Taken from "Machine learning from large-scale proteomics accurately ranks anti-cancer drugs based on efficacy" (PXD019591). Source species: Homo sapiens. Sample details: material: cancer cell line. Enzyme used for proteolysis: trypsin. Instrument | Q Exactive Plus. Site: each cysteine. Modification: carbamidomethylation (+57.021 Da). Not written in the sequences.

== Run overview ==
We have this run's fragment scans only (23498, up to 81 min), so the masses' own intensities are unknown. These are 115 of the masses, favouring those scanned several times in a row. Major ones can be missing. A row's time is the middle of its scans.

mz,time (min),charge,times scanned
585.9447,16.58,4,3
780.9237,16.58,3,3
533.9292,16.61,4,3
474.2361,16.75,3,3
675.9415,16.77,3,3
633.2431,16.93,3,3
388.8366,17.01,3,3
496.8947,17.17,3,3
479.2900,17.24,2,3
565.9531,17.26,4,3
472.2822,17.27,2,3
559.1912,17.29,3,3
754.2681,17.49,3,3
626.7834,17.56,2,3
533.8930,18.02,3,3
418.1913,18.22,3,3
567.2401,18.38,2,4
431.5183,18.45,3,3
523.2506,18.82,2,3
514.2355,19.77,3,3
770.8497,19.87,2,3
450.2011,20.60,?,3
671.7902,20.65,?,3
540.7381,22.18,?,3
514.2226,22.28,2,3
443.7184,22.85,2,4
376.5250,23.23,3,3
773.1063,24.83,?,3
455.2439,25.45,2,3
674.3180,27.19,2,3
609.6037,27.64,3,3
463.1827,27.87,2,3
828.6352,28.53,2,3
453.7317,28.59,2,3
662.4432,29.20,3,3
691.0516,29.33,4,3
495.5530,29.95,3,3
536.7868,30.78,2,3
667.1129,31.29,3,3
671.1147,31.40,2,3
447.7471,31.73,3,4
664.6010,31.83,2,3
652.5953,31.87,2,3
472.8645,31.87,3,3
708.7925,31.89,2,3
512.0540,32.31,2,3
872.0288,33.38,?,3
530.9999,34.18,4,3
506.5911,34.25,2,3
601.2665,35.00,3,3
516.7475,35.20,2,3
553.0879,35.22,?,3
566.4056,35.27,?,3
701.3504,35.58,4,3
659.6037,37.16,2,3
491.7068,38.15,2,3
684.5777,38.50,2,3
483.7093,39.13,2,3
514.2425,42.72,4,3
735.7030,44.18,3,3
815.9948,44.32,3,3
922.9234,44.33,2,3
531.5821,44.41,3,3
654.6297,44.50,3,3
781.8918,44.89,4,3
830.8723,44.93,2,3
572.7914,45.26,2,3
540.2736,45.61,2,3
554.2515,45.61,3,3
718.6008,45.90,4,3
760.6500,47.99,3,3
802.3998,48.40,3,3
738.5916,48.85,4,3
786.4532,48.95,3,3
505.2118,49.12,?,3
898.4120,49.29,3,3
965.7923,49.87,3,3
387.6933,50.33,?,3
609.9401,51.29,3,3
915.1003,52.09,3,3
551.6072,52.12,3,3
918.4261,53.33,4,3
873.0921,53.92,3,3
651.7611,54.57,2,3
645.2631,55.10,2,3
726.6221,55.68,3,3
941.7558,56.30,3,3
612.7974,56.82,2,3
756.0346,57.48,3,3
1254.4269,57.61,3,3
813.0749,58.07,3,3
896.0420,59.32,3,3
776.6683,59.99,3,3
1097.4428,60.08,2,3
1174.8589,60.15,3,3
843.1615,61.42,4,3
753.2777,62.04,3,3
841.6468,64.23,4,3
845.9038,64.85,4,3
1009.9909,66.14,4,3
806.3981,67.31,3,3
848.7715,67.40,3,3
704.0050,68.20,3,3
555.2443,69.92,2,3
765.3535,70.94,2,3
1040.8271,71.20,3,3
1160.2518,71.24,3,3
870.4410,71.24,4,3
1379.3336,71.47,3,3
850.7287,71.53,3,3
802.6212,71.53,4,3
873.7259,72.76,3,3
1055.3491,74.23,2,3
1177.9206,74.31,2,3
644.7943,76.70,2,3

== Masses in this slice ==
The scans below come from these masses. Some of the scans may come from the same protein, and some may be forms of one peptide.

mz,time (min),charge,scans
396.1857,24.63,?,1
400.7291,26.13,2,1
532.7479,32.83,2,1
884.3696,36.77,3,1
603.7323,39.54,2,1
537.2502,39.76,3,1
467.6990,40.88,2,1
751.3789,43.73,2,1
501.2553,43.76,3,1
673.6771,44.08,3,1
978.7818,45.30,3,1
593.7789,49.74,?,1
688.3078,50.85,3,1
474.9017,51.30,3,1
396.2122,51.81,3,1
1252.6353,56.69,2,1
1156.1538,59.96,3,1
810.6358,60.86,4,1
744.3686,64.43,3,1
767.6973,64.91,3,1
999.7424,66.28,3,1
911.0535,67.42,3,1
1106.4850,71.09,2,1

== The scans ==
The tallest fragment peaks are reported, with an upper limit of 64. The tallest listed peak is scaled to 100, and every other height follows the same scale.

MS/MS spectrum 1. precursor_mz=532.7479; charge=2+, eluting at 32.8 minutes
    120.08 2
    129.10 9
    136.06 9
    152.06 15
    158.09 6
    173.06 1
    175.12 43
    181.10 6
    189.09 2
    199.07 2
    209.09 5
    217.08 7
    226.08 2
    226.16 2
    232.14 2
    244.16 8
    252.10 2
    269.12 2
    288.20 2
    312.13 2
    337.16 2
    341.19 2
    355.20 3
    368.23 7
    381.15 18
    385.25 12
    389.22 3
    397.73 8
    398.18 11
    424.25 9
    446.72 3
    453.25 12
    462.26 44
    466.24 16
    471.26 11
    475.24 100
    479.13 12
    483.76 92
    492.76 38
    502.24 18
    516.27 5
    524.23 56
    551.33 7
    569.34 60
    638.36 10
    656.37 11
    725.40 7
Peptide call: unidentified

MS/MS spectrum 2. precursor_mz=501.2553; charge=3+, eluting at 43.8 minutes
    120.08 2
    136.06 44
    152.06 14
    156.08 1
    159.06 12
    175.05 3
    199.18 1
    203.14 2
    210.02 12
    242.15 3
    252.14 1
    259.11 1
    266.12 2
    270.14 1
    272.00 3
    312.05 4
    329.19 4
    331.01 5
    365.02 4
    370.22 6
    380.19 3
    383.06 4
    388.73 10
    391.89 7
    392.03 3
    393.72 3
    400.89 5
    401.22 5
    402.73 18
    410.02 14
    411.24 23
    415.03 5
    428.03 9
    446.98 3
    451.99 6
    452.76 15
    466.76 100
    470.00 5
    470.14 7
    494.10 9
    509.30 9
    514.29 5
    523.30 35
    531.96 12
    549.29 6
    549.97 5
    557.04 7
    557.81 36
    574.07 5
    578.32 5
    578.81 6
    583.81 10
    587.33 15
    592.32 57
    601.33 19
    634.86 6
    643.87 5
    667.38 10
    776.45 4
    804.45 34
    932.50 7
Peptide call: GGVRPVTHQLS(+79.97)SLA [good]; alternatively GGVRPVTHQLSS(+79.97)LA [speculative]
The doubt is over which residue is modified.
Fragment annotation for the first candidate: 203.14 y2 | 242.15 internal QL | 266.12 internal HQ | 370.22 b4 | 393.72 b8-H2O²⁺ | 402.73 b8²⁺ | 466.76 b9²⁺ | 514.29 b10-H2O²⁺ | 523.30 b10²⁺ | 557.81 b11-H3PO4²⁺ | 601.33 b12-H3PO4²⁺ | 667.38 b7 | 776.45 a8 | 804.45 b8 | 932.50 b9

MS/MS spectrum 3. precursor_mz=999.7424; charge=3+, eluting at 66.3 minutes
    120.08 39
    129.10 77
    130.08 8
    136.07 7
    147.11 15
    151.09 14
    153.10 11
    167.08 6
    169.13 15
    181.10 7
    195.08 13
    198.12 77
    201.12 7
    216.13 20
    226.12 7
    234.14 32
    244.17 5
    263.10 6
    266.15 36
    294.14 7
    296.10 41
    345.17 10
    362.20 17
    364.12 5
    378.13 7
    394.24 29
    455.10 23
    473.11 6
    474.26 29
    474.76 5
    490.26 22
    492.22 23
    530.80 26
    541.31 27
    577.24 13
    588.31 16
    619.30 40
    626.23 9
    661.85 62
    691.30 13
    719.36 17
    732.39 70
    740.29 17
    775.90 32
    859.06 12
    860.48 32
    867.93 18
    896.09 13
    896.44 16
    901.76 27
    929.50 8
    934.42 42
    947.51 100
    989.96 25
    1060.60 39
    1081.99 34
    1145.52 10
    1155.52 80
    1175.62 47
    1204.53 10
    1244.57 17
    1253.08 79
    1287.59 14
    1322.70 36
Peptide call: KS(+79.97)PVFS(+79.97)DEDS(+79.97)DLDFDISKLEQQSK [firm]
Fragment annotation: 120.08 imm. F | 129.10 y1-H2O | 147.11 y1 | 198.12 b2-H3PO4 | 201.12 internal IS | 216.13 y2-H2O | 234.14 y2 | 263.10 internal DF | 296.10 b2 | 345.17 y3-NH3 | 362.20 y3 | 364.12 internal S(+79.97)PV | 378.13 internal DFD | 394.24 b4-H3PO4 | 474.26 y8²⁺ | 490.26 y4 | 492.22 b4 | 530.80 y9²⁺ | 541.31 b5-H3PO4 | 588.31 y10²⁺ | 619.30 y5 | 661.85 y11²⁺ | 719.36 y12²⁺ | 732.39 y6 | 775.90 y13²⁺ | 860.48 y7 | 867.93 y15-H3PO4²⁺ | 929.50 y8-H2O | 947.51 y8 | 989.96 y17-H3PO4²⁺ | 1060.60 y9 | 1175.62 y10 | 1322.70 y11

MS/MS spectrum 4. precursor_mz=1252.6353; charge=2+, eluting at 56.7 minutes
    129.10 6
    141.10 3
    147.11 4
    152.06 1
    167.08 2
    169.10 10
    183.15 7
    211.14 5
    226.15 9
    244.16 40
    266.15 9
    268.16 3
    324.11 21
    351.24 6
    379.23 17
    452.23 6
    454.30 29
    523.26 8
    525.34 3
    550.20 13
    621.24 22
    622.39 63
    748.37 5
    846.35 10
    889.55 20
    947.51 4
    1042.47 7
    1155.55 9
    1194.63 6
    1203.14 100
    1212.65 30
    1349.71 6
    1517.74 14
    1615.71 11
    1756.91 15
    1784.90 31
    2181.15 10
Peptide call: RS(+79.97)PEAPQPVIAMEEPAVPAPLPK [firm]
Fragment annotation: 129.10 y1-H2O | 141.10 internal AP-CO | 147.11 y1 | 169.10 internal AP | 183.15 internal PL-CO | 211.14 internal PL | 244.16 y2 | 266.15 internal PAP | 268.16 internal PAV | 324.11 b2 | 379.23 internal PAPL | 452.23 b4-H3PO4 | 454.30 y4 | 523.26 b5-H3PO4 | 525.34 y5 | 550.20 b4 | 621.24 b5 | 622.39 y6 | 748.37 b7-H3PO4 | 846.35 b7 | 889.55 y9 | 1042.47 b9 | 1155.55 b10 | 1349.71 y13 | 1517.74 b14-H3PO4 | 1615.71 b14 | 1784.90 b17-H3PO4 | 2181.15 y21

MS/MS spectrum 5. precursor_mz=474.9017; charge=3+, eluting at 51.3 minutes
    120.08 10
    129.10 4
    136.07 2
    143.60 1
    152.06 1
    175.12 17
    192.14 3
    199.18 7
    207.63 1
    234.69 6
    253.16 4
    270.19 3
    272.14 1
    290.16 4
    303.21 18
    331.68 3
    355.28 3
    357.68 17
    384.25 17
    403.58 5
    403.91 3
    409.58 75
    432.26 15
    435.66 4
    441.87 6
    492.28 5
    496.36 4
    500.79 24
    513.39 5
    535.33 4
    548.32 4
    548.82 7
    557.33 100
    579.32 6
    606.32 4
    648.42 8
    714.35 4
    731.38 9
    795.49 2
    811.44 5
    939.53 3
Peptide call: ILRLS(+79.97)T(+79.97)FEKR [firm]
Fragment annotation: 120.08 imm. F | 143.60 y2-NH3²⁺ | 175.12 y1 | 192.14 b3²⁺ | 199.18 a2 | 207.63 y3-H2O²⁺ | 290.16 y4²⁺ | 303.21 y2 | 331.68 y5-H3PO4²⁺ | 355.28 a3 | 432.26 y3 | 496.36 b4 | 579.32 y4 | 606.32 y9-H3PO4²⁺

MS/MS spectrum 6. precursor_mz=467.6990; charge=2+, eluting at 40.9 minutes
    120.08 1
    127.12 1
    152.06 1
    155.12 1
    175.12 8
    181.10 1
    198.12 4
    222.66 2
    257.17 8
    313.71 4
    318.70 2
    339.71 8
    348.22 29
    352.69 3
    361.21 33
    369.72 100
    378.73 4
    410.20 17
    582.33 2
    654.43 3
Peptide call: no reliable match

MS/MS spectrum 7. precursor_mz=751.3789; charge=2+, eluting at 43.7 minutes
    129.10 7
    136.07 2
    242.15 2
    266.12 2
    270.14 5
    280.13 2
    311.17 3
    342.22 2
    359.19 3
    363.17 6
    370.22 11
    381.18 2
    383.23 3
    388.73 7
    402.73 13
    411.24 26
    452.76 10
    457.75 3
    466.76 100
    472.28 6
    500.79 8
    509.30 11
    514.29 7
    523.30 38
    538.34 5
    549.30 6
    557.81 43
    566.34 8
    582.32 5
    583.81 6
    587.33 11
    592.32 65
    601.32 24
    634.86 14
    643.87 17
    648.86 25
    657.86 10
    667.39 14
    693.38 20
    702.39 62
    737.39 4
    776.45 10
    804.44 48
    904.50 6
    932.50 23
Same neutral mass as scan 2, at another charge and at about the same time. Recurring here: that scan's b4, b7, b8, b8²⁺, b9, b9²⁺ and b10²⁺.
Peptide call: GGVRPVTHQLS(+79.97)SLA [good]; alternatively GGVRPVTHQLSS(+79.97)LA [speculative]
The doubt is over which residue is modified.
Fragment annotation for the first candidate: 242.15 internal QL | 266.12 internal HQ | 342.22 a4 | 359.19 y4-H3PO4 | 370.22 b4 | 402.73 b8²⁺ | 457.75 b9-H2O²⁺ | 466.76 b9²⁺ | 472.28 y5-H3PO4 | 514.29 b10-H2O²⁺ | 523.30 b10²⁺ | 538.34 a6 | 557.81 b11-H3PO4²⁺ | 566.34 b6 | 601.32 b12-H3PO4²⁺ | 657.86 b13-H3PO4²⁺ | 667.39 b7 | 702.39 precursor-H3PO4²⁺ | 737.39 y7-H3PO4 | 776.45 a8 | 804.44 b8 | 932.50 b9

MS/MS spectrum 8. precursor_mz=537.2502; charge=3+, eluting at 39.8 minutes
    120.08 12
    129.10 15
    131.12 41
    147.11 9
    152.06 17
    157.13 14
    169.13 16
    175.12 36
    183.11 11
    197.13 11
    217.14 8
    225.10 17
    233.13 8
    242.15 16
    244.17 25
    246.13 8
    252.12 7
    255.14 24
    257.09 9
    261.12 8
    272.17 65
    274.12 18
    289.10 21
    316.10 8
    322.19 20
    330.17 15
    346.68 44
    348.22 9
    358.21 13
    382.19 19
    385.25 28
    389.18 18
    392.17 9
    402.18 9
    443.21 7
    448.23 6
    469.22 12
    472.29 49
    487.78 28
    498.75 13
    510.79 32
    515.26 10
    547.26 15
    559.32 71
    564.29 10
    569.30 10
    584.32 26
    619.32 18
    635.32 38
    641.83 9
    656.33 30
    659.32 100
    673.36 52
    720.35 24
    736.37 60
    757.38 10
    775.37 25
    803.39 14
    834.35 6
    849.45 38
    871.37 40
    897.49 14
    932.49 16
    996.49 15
Peptide call: LMHSSS(+79.97)LTNSSIPR [tentative]; alternatively LMHSS(+79.97)SLTNSSIPR [speculative]
The doubt is over which residue is modified.
Fragment annotation for the first candidate: 175.12 y1 | 217.14 a2 | 255.14 y2-NH3 | 272.17 y2 | 382.19 b3 | 385.25 y3 | 469.22 b4 | 472.29 y4 | 559.32 y5 | 656.33 y6-NH3 | 673.36 y6 | 757.38 y7-NH3

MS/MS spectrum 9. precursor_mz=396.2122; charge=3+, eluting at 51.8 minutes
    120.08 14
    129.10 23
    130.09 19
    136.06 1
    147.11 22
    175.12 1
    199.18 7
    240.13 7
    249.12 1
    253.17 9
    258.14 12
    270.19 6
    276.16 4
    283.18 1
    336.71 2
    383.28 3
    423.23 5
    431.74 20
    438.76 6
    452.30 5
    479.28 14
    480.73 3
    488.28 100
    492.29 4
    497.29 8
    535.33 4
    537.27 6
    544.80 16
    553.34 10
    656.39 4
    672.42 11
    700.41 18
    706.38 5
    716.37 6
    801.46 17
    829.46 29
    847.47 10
Peptide call: ILRLS(+79.97)TFEK [fair]; alternatively ILRLST(+79.97)FEK [speculative]
The doubt is over which residue is modified.
Fragment annotation for the first candidate: 120.08 imm. F | 129.10 y1-H2O | 130.09 y1-NH3 | 147.11 y1 | 199.18 a2 | 249.12 internal TF | 258.14 y2-H2O | 270.19 internal LR | 276.16 y2 | 383.28 b3 | 423.23 y3 | 431.74 y7-H3PO4²⁺ | 480.73 y7²⁺ | 488.28 y8-H3PO4²⁺ | 537.27 y8²⁺ | 706.38 y6-H3PO4

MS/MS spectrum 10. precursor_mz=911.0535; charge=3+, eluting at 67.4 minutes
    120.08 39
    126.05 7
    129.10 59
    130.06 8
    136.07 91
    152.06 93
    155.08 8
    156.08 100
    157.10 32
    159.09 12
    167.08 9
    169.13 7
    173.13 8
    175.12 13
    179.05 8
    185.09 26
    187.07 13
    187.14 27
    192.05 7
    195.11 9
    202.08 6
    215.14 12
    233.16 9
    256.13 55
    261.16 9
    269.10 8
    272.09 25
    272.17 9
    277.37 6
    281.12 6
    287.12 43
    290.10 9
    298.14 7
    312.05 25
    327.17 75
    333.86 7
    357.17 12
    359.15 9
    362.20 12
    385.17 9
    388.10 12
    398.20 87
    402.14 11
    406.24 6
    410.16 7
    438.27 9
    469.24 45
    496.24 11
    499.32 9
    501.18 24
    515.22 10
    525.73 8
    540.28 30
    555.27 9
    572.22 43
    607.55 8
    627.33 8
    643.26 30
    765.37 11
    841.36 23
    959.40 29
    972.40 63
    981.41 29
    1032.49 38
Peptide call: unassigned

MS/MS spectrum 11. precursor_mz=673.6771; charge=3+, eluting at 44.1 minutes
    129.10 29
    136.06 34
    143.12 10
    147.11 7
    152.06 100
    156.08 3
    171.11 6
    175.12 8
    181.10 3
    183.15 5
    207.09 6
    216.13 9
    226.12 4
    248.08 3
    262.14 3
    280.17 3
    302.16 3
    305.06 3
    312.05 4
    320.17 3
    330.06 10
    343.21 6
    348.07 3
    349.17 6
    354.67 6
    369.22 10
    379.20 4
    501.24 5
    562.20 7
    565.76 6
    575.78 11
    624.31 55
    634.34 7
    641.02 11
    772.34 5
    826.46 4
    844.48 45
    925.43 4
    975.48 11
Peptide call: HS(+79.97)ISGPISTSKPLTALSDK [good]
Fragment annotation: 129.10 y1-H2O | 147.11 y1 | 207.09 b2-H3PO4 | 262.14 y2 | 305.06 b2 | 320.17 b3-H3PO4 | 349.17 y3 | 562.20 b5 | 634.34 y6 | 641.02 precursor-H3PO4³⁺ | 772.34 b7 | 844.48 y8

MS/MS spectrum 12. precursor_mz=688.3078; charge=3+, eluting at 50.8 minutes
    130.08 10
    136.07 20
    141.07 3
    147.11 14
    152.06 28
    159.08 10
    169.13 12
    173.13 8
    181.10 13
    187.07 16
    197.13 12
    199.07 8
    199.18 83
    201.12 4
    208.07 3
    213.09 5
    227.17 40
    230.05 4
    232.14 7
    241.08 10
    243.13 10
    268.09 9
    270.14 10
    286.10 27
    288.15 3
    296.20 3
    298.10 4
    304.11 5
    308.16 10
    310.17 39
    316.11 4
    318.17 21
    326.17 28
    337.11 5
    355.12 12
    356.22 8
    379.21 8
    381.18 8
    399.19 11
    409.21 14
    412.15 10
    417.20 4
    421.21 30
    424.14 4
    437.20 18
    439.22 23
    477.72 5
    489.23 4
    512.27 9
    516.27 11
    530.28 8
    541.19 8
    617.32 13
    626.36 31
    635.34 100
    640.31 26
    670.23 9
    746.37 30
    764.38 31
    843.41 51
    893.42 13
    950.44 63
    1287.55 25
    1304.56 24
Peptide call: LLESSLS(+79.97)SSEGEEPVEYK [tentative]; alternatively LLESSLSS(+79.97)SEGEEPVEYK [speculative]; alternatively LLESSLSSS(+79.97)EGEEPVEYK [speculative]
The doubt is over which residue is modified.
Fragment annotation for the first candidate: 130.08 y1-NH3 | 136.07 imm. Y | 147.11 y1 | 159.08 internal EG-CO | 169.13 internal PV-CO | 173.13 internal SL-CO | 187.07 internal EG | 197.13 internal PV | 199.18 a2 | 201.12 internal SL | 227.17 b2 | 243.13 internal LE | 270.14 internal SSL-H2O | 286.10 internal ESS-H2O | 288.15 internal SSL | 298.10 internal EGE-H2O | 304.11 internal ESS | 308.16 internal EPV-H2O | 310.17 y2 | 316.11 internal EGE | 318.17 y5²⁺ | 326.17 internal EPV | 356.22 b3 | 417.20 internal LESS | 421.21 y3-H2O | 439.22 y3 | 489.23 internal PVEY | 512.27 b5-H2O | 530.28 b5 | 635.34 y5 | 746.37 y6-H2O | 764.38 y6 | 893.42 y7 | 950.44 y8

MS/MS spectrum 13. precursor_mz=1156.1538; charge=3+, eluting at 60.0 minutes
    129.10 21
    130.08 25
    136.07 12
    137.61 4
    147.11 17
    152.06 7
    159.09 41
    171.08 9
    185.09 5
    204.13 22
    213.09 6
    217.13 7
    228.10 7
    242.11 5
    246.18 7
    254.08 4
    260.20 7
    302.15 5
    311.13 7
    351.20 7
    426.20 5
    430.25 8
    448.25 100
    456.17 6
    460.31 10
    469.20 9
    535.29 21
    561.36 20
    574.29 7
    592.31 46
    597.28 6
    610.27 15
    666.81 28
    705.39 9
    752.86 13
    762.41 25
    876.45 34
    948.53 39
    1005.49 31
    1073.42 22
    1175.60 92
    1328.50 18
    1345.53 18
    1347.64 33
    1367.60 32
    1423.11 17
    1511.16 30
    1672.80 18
Peptide call: ASS(+79.97)TGTESSDDFEERDPDLGDGLENGLGSPFGK [speculative]; alternatively AS(+79.97)STGTESSDDFEERDPDLGDGLENGLGSPFGK [speculative]; alternatively ASSTGTES(+79.97)SDDFEERDPDLGDGLENGLGSPFGK [speculative]; alternatively ASSTGTESS(+79.97)DDFEERDPDLGDGLENGLGSPFGK [speculative]
The doubt is over which residue is modified.
Fragment annotation for the first candidate: 129.10 y1-H2O | 147.11 y1 | 185.09 internal SP | 204.13 y2 | 213.09 internal DP | 228.10 b3-H3PO4 | 242.11 internal GSP | 302.15 internal PFG | 351.20 y3 | 448.25 y4 | 535.29 y5 | 574.29 y6-H2O | 592.31 y6 | 705.39 y7 | 762.41 y8 | 876.45 y9 | 1005.49 y10 | 1175.60 y12 | 1347.64 y14

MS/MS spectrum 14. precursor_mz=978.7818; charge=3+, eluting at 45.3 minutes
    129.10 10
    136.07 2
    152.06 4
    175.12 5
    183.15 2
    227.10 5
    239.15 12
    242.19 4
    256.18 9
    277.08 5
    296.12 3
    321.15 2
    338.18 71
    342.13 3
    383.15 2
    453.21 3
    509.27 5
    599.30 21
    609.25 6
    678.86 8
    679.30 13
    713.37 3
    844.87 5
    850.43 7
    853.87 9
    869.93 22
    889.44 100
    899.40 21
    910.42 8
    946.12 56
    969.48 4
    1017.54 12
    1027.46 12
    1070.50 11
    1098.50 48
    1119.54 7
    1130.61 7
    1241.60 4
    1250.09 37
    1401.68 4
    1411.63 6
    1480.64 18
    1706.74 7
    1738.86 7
Peptide call: VRPMDGQDQAPSES(+79.97)PELKPLPEDYR [firm]
Fragment annotation: 175.12 y1 | 227.10 internal PE | 239.15 b2-NH3 | 242.19 internal LK | 256.18 b2 | 321.15 y2-NH3 | 338.18 y2 | 342.13 internal PED | 453.21 y3 | 509.27 y8²⁺ | 599.30 b5 | 678.86 y11²⁺ | 679.30 y5 | 713.37 y12-H3PO4²⁺ | 853.87 b16-H3PO4²⁺ | 869.93 y15-H3PO4²⁺ | 889.44 y7 | 899.40 b8 | 910.42 b17-H3PO4²⁺ | 946.12 precursor-H3PO4³⁺ | 969.48 y17-H3PO4²⁺ | 1017.54 y8 | 1027.46 b9 | 1070.50 a10 | 1098.50 b10 | 1130.61 y9 | 1250.09 b23-H3PO4²⁺ | 1411.63 b13 | 1480.64 b14-H3PO4 | 1706.74 b16-H3PO4 | 1738.86 y15-H3PO4

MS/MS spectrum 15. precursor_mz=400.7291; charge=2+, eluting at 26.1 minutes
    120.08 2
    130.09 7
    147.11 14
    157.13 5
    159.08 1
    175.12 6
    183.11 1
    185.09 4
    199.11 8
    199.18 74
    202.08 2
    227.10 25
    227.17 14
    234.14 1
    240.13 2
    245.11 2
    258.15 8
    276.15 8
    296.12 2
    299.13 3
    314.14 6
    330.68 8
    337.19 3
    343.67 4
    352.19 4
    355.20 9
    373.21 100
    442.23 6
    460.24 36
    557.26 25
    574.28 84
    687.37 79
Peptide call: ILNSPEK [firm]
Fragment annotation: 130.09 y1-NH3 | 147.11 y1 | 185.09 internal SP | 199.11 internal PE-CO | 199.18 a2 | 202.08 internal NS | 227.10 internal PE | 227.17 b2 | 258.15 y2-H2O | 276.15 y2 | 296.12 internal SPE-H2O | 299.13 internal NSP | 314.14 internal SPE | 355.20 y3-H2O | 373.21 y3 | 442.23 y4-H2O | 460.24 y4 | 557.26 y5-NH3 | 574.28 y5 | 687.37 y6

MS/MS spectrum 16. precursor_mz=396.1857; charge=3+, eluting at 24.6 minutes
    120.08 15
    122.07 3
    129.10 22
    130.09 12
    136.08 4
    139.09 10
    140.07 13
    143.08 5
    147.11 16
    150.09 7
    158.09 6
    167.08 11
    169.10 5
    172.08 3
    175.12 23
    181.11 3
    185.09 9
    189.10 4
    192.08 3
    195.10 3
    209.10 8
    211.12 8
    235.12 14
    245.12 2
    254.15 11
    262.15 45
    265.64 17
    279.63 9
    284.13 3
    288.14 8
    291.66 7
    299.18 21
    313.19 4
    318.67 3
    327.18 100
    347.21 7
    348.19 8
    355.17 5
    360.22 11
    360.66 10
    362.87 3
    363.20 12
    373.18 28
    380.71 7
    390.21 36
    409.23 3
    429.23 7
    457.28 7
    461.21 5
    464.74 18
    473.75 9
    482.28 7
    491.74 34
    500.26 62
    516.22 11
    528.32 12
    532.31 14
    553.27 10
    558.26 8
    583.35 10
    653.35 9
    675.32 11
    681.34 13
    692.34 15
Peptide call: AARPSS(+79.97)FQSR [tentative]; alternatively AARPS(+79.97)SFQSR [tentative]
The doubt is over which residue is modified.
Fragment annotation for the first candidate: 120.08 imm. F | 143.08 b2 | 150.09 b3²⁺ | 158.09 y1-NH3 | 175.12 y1 | 245.12 y2-NH3 | 262.15 y2 | 299.18 b3 | 373.18 y3-NH3 | 390.21 y3 | 473.75 y8-H3PO4²⁺

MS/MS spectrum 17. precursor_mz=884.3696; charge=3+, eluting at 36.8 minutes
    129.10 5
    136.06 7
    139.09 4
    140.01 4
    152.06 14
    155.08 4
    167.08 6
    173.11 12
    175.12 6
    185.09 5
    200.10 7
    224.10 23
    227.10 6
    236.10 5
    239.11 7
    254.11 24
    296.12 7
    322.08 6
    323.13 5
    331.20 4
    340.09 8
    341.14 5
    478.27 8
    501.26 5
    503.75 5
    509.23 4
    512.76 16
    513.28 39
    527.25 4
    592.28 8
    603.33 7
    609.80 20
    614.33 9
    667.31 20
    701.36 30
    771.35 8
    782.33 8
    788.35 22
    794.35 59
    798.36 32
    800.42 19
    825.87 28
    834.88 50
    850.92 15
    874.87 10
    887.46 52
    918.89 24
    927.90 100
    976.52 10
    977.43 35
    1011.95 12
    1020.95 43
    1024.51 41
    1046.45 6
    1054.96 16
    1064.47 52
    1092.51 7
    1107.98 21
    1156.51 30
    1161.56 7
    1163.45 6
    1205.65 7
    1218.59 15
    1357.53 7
Peptide call: ATS(+79.97)PSSSVSGDFDDGHHSVSTPGPSR [fair]; alternatively AT(+79.97)SPSSSVSGDFDDGHHSVSTPGPSR [speculative]
The doubt is over which residue is modified.
Fragment annotation for the first candidate: 155.08 b2-H2O | 167.08 internal PS-H2O | 175.12 y1 | 185.09 internal PS | 200.10 y4-NH3²⁺ | 322.08 b3-H2O | 340.09 b3 | 503.75 y10-H2O²⁺ | 512.76 y10²⁺ | 513.28 y5 | 609.80 y12²⁺ | 614.33 y6 | 667.31 y13²⁺ | 701.36 y7 | 771.35 y23³⁺ | 798.36 y15²⁺ | 800.42 y8 | 887.46 y9 | 918.89 y18-H2O²⁺ | 927.90 y18²⁺ | 977.43 y19²⁺ | 1011.95 y20-H2O²⁺ | 1020.95 y20²⁺ | 1024.51 y10 | 1064.47 y21²⁺ | 1107.98 y22²⁺ | 1156.51 y23²⁺ | 1218.59 y12

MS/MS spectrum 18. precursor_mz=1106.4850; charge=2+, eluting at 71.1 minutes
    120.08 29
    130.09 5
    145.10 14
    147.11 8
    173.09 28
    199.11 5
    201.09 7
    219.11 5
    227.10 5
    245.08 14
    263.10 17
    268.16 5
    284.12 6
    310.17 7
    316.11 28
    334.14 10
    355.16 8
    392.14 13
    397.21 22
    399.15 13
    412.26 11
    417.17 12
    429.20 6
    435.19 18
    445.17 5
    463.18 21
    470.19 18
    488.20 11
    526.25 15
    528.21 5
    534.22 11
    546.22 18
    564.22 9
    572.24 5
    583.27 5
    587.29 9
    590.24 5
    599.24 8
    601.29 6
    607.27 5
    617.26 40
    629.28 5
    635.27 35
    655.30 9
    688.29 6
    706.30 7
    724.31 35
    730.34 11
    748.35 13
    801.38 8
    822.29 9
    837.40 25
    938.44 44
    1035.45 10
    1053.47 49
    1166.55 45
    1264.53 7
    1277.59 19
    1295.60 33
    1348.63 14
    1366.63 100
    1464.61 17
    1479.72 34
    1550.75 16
Peptide call: TAFDEAIAELDTLS(+79.97)EESYK [firm]
Fragment annotation: 120.08 imm. F | 130.09 y1-NH3 | 145.10 a2 | 147.11 y1 | 173.09 b2 | 201.09 internal EA | 219.11 internal AF | 245.08 internal DE | 263.10 internal FD | 310.17 y2 | 316.11 internal DEA | 334.14 internal AFD | 392.14 internal FDE | 397.21 y3 | 417.17 b4-H2O | 429.20 internal DEAI | 435.19 b4 | 463.18 internal AFDE | 526.25 y4 | 546.22 b5-H2O | 564.22 b5 | 607.27 a6 | 617.26 b6-H2O | 635.27 b6 | 655.30 y5 | 688.29 y11-H2O²⁺ | 724.31 y6-H3PO4 | 730.34 b7-H2O | 748.35 b7 | 801.38 b8-H2O | 822.29 y6 | 837.40 y7-H3PO4 | 938.44 y8-H3PO4 | 1053.47 y9-H3PO4 | 1166.55 y10-H3PO4 | 1264.53 y10 | 1277.59 b12 | 1295.60 y11-H3PO4 | 1366.63 y12-H3PO4 | 1464.61 y12 | 1479.72 y13-H3PO4 | 1550.75 y14-H3PO4

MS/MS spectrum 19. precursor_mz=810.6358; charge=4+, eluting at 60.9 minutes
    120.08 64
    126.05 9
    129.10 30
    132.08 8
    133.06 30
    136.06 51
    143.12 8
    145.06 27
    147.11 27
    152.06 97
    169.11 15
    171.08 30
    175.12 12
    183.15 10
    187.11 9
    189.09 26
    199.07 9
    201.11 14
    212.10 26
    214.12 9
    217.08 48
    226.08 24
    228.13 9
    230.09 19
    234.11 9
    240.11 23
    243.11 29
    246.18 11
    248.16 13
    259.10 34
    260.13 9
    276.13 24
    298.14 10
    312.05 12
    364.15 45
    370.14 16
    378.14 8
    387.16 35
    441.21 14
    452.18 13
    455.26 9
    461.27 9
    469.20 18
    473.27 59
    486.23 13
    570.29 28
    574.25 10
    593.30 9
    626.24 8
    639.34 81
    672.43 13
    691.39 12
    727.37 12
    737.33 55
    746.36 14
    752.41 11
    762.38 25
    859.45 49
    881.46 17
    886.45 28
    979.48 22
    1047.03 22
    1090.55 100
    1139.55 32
Peptide call: SGNQVSEFISNTFLDKQHEVEIPS(+79.97)PTQK [good]
Fragment annotation: 120.08 imm. F | 129.10 y1-H2O | 145.06 b2 | 147.11 y1 | 187.11 internal VS | 189.09 internal SE-CO | 199.07 internal SE-H2O | 217.08 internal SE | 228.13 y4-H2O²⁺ | 243.11 internal NQ | 259.10 b3 | 364.15 internal SEF | 370.14 b4-NH3 | 387.16 b4 | 455.26 y4-H2O | 469.20 b5-NH3 | 473.27 y4 | 486.23 b5 | 639.34 y6-H3PO4 | 737.33 y6 | 881.46 y8-H3PO4 | 979.48 y16-H2O²⁺ | 1047.03 y18-H3PO4²⁺ | 1090.55 y19-H3PO4²⁺ | 1139.55 y19²⁺

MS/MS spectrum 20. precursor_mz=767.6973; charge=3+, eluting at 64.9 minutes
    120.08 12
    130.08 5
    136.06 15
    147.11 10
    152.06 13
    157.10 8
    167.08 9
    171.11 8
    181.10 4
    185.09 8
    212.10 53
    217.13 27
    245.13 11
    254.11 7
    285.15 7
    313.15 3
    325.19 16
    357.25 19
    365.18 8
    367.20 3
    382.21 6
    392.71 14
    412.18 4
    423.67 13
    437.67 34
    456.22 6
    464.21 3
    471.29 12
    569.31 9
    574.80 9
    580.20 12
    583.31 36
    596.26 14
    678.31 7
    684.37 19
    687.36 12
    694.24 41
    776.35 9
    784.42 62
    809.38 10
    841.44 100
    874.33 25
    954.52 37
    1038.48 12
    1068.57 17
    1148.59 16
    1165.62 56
Peptide call: S(+79.97)PSLDNPTPFPNLGPSENPLK [fair]; alternatively SPS(+79.97)LDNPTPFPNLGPSENPLK [speculative]
The doubt is over which residue is modified.
Fragment annotation for the first candidate: 120.08 imm. F | 130.08 y1-NH3 | 147.11 y1 | 157.10 internal PS-CO | 167.08 b2-H3PO4 | 171.11 internal LG | 185.09 internal PS | 212.10 internal NP | 217.13 internal PF-CO | 245.13 internal PF | 254.11 b3-H3PO4 | 285.15 internal NLG | 313.15 internal NPT | 325.19 internal PNL | 357.25 y3 | 367.20 b4-H3PO4 | 382.21 internal PNLG | 392.71 y7²⁺ | 456.22 internal PFPN | 471.29 y4 | 569.31 internal PFPNL | 574.80 y11-NH3²⁺ | 580.20 b5 | 583.31 y11²⁺ | 596.26 b6-H3PO4 | 687.36 y6 | 694.24 b6 | 784.42 y7 | 841.44 y8 | 874.33 b8-H2O | 954.52 y9 | 1038.48 b10-H3PO4 | 1068.57 y10 | 1148.59 y11-NH3 | 1165.62 y11

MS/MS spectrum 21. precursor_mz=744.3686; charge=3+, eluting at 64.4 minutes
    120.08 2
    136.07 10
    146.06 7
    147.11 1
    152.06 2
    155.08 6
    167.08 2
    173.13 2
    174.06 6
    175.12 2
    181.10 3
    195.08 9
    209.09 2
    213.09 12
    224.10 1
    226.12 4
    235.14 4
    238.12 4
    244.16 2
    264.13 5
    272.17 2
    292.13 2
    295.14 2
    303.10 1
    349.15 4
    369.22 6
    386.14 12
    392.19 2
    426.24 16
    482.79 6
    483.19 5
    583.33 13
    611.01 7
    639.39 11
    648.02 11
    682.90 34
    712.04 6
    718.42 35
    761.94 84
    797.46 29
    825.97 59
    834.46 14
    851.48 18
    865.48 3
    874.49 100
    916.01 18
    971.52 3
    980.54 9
Peptide call: (+42.01)-MET(+79.97)PGASASSLLLPAASRPPR [firm]
Fragment annotation: 146.06 a1 | 155.08 internal PG | 174.06 b1 | 175.12 y1 | 226.12 internal PGA | 272.17 y2 | 303.10 b2 | 369.22 y3 | 386.14 b3-H3PO4 | 426.24 y8²⁺ | 482.79 y9²⁺ | 483.19 b4-H3PO4 | 583.33 y18³⁺ | 639.39 y12²⁺ | 682.90 y13²⁺ | 718.42 y14²⁺ | 761.94 y15²⁺ | 797.46 y16²⁺ | 825.97 y17²⁺ | 834.46 y8-NH3 | 851.48 y8 | 865.48 y18-H2O²⁺ | 874.49 y18²⁺ | 916.01 y19-H3PO4²⁺ | 980.54 y20-H3PO4²⁺

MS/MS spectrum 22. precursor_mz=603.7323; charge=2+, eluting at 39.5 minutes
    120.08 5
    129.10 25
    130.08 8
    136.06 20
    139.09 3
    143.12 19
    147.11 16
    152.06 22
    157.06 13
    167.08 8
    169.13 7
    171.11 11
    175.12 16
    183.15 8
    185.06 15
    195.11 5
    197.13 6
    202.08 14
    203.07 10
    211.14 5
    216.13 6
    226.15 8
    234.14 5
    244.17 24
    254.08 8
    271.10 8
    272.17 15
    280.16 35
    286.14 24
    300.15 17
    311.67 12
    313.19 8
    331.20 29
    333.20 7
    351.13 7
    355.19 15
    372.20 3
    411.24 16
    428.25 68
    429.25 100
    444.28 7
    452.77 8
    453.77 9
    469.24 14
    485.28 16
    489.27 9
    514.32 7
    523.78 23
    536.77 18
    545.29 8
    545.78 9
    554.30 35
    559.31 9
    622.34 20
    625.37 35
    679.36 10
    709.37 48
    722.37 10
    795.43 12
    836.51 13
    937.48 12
Peptide call: S(+79.97)DSDYDLSPK [fair]; alternatively SDS(+79.97)DYDLSPK [speculative]
The doubt is over which residue is modified.
Fragment annotation for the first candidate: 129.10 y1-H2O | 130.08 y1-NH3 | 147.11 y1 | 185.06 b2-H3PO4 | 244.17 y2 | 313.19 y3-H2O | 331.20 y3 | 444.28 y4 | 559.31 y5 | 722.37 y6

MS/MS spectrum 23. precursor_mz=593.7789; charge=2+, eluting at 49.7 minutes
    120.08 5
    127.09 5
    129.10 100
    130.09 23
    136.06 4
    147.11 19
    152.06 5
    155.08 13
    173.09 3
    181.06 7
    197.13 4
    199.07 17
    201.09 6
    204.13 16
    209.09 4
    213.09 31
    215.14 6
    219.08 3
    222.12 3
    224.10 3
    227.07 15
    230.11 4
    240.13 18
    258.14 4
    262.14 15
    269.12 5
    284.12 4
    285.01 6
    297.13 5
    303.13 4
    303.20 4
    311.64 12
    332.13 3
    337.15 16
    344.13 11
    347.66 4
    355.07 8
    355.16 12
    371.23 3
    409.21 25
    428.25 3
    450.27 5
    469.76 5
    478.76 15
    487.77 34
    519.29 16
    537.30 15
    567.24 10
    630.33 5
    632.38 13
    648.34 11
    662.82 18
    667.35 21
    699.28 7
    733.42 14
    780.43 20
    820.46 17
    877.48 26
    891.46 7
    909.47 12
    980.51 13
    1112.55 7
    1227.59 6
Peptide call: GGPGSTLS(+79.97)FVGK [fair]; alternatively GGPGST(+79.97)LSFVGK [speculative]
The doubt is over which residue is modified.
Fragment annotation for the first candidate: 120.08 imm. F | 129.10 y1-H2O | 130.09 y1-NH3 | 147.11 y1 | 204.13 y2 | 269.12 b4 | 303.20 y3 | 450.27 y4 | 487.77 y10-H3PO4²⁺ | 519.29 y5-H3PO4 | 632.38 y6-H3PO4 | 733.42 y7-H3PO4 | 820.46 y8-H3PO4 | 877.48 y9-H3PO4

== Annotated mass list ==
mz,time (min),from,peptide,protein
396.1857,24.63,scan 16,AARPSS(+79.97)FQSR (site uncertain),OGFR
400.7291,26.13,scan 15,ILNSPEK,YWHAZ (or a close relative)
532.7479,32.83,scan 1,no label,-
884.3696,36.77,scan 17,ATS(+79.97)PSSSVSGDFDDGHHSVSTPGPSR (site uncertain),PBRM1
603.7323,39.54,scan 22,S(+79.97)DSDYDLSPK (site uncertain),PDE4D (or a close relative)
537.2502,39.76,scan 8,LMHSSS(+79.97)LTNSSIPR (site uncertain),PDE4D (or a close relative)
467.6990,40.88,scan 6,no label,-
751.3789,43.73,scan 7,GGVRPVTHQLS(+79.97)SLA (site uncertain),GMIP
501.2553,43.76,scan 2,GGVRPVTHQLS(+79.97)SLA (site uncertain),GMIP
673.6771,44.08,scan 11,HS(+79.97)ISGPISTSKPLTALSDK,SPECC1L
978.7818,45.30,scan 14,VRPMDGQDQAPSES(+79.97)PELKPLPEDYR,AFF1
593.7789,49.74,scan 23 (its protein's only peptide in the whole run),GGPGSTLS(+79.97)FVGK (site uncertain),TRIR (rests on one peptide)
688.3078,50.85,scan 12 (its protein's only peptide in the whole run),LLESSLS(+79.97)SSEGEEPVEYK (site uncertain),ITGA5 (rests on one peptide)
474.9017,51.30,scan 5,ILRLS(+79.97)T(+79.97)FEKR,STK10
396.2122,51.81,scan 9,ILRLS(+79.97)TFEK (site uncertain),STK10
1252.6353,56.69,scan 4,RS(+79.97)PEAPQPVIAMEEPAVPAPLPK,HCLS1
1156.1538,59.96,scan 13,ASS(+79.97)TGTESSDDFEERDPDLGDGLENGLGSPFGK (only a guess),"GMIP, if the peptide is right"
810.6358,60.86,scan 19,SGNQVSEFISNTFLDKQHEVEIPS(+79.97)PTQK,PDE4D (or a close relative)
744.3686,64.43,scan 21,(+42.01)-MET(+79.97)PGASASSLLLPAASRPPR,ESS2
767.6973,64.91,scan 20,S(+79.97)PSLDNPTPFPNLGPSENPLK (site uncertain),IRF3
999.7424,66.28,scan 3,KS(+79.97)PVFS(+79.97)DEDS(+79.97)DLDFDISKLEQQSK,MPHOSPH10
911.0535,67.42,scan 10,no label,-
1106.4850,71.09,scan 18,TAFDEAIAELDTLS(+79.97)EESYK,YWHAZ

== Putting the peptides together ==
- Scans 5 and 9: 2 peptides of Serine/threonine-protein kinase 10 (STK10, O94804). These scans cover residues 9-18 of its 968 residues.
- Scans 8, 19 and 22: 3 peptides of Isoform 8 of 3',5'-cyclic-AMP phosphodiesterase 4D (PDE4D, Q08499-9). These scans cover residues 73-82, 203-230 and 248-261 of its 687 residues. Each could also come from a close relative.
- Scans 15 and 18: 2 peptides of 14-3-3 protein zeta/delta (YWHAZ, P63104). These scans cover residues 181-187 and 194-212 of its 245 residues. 1 of the peptides could also come from a close relative.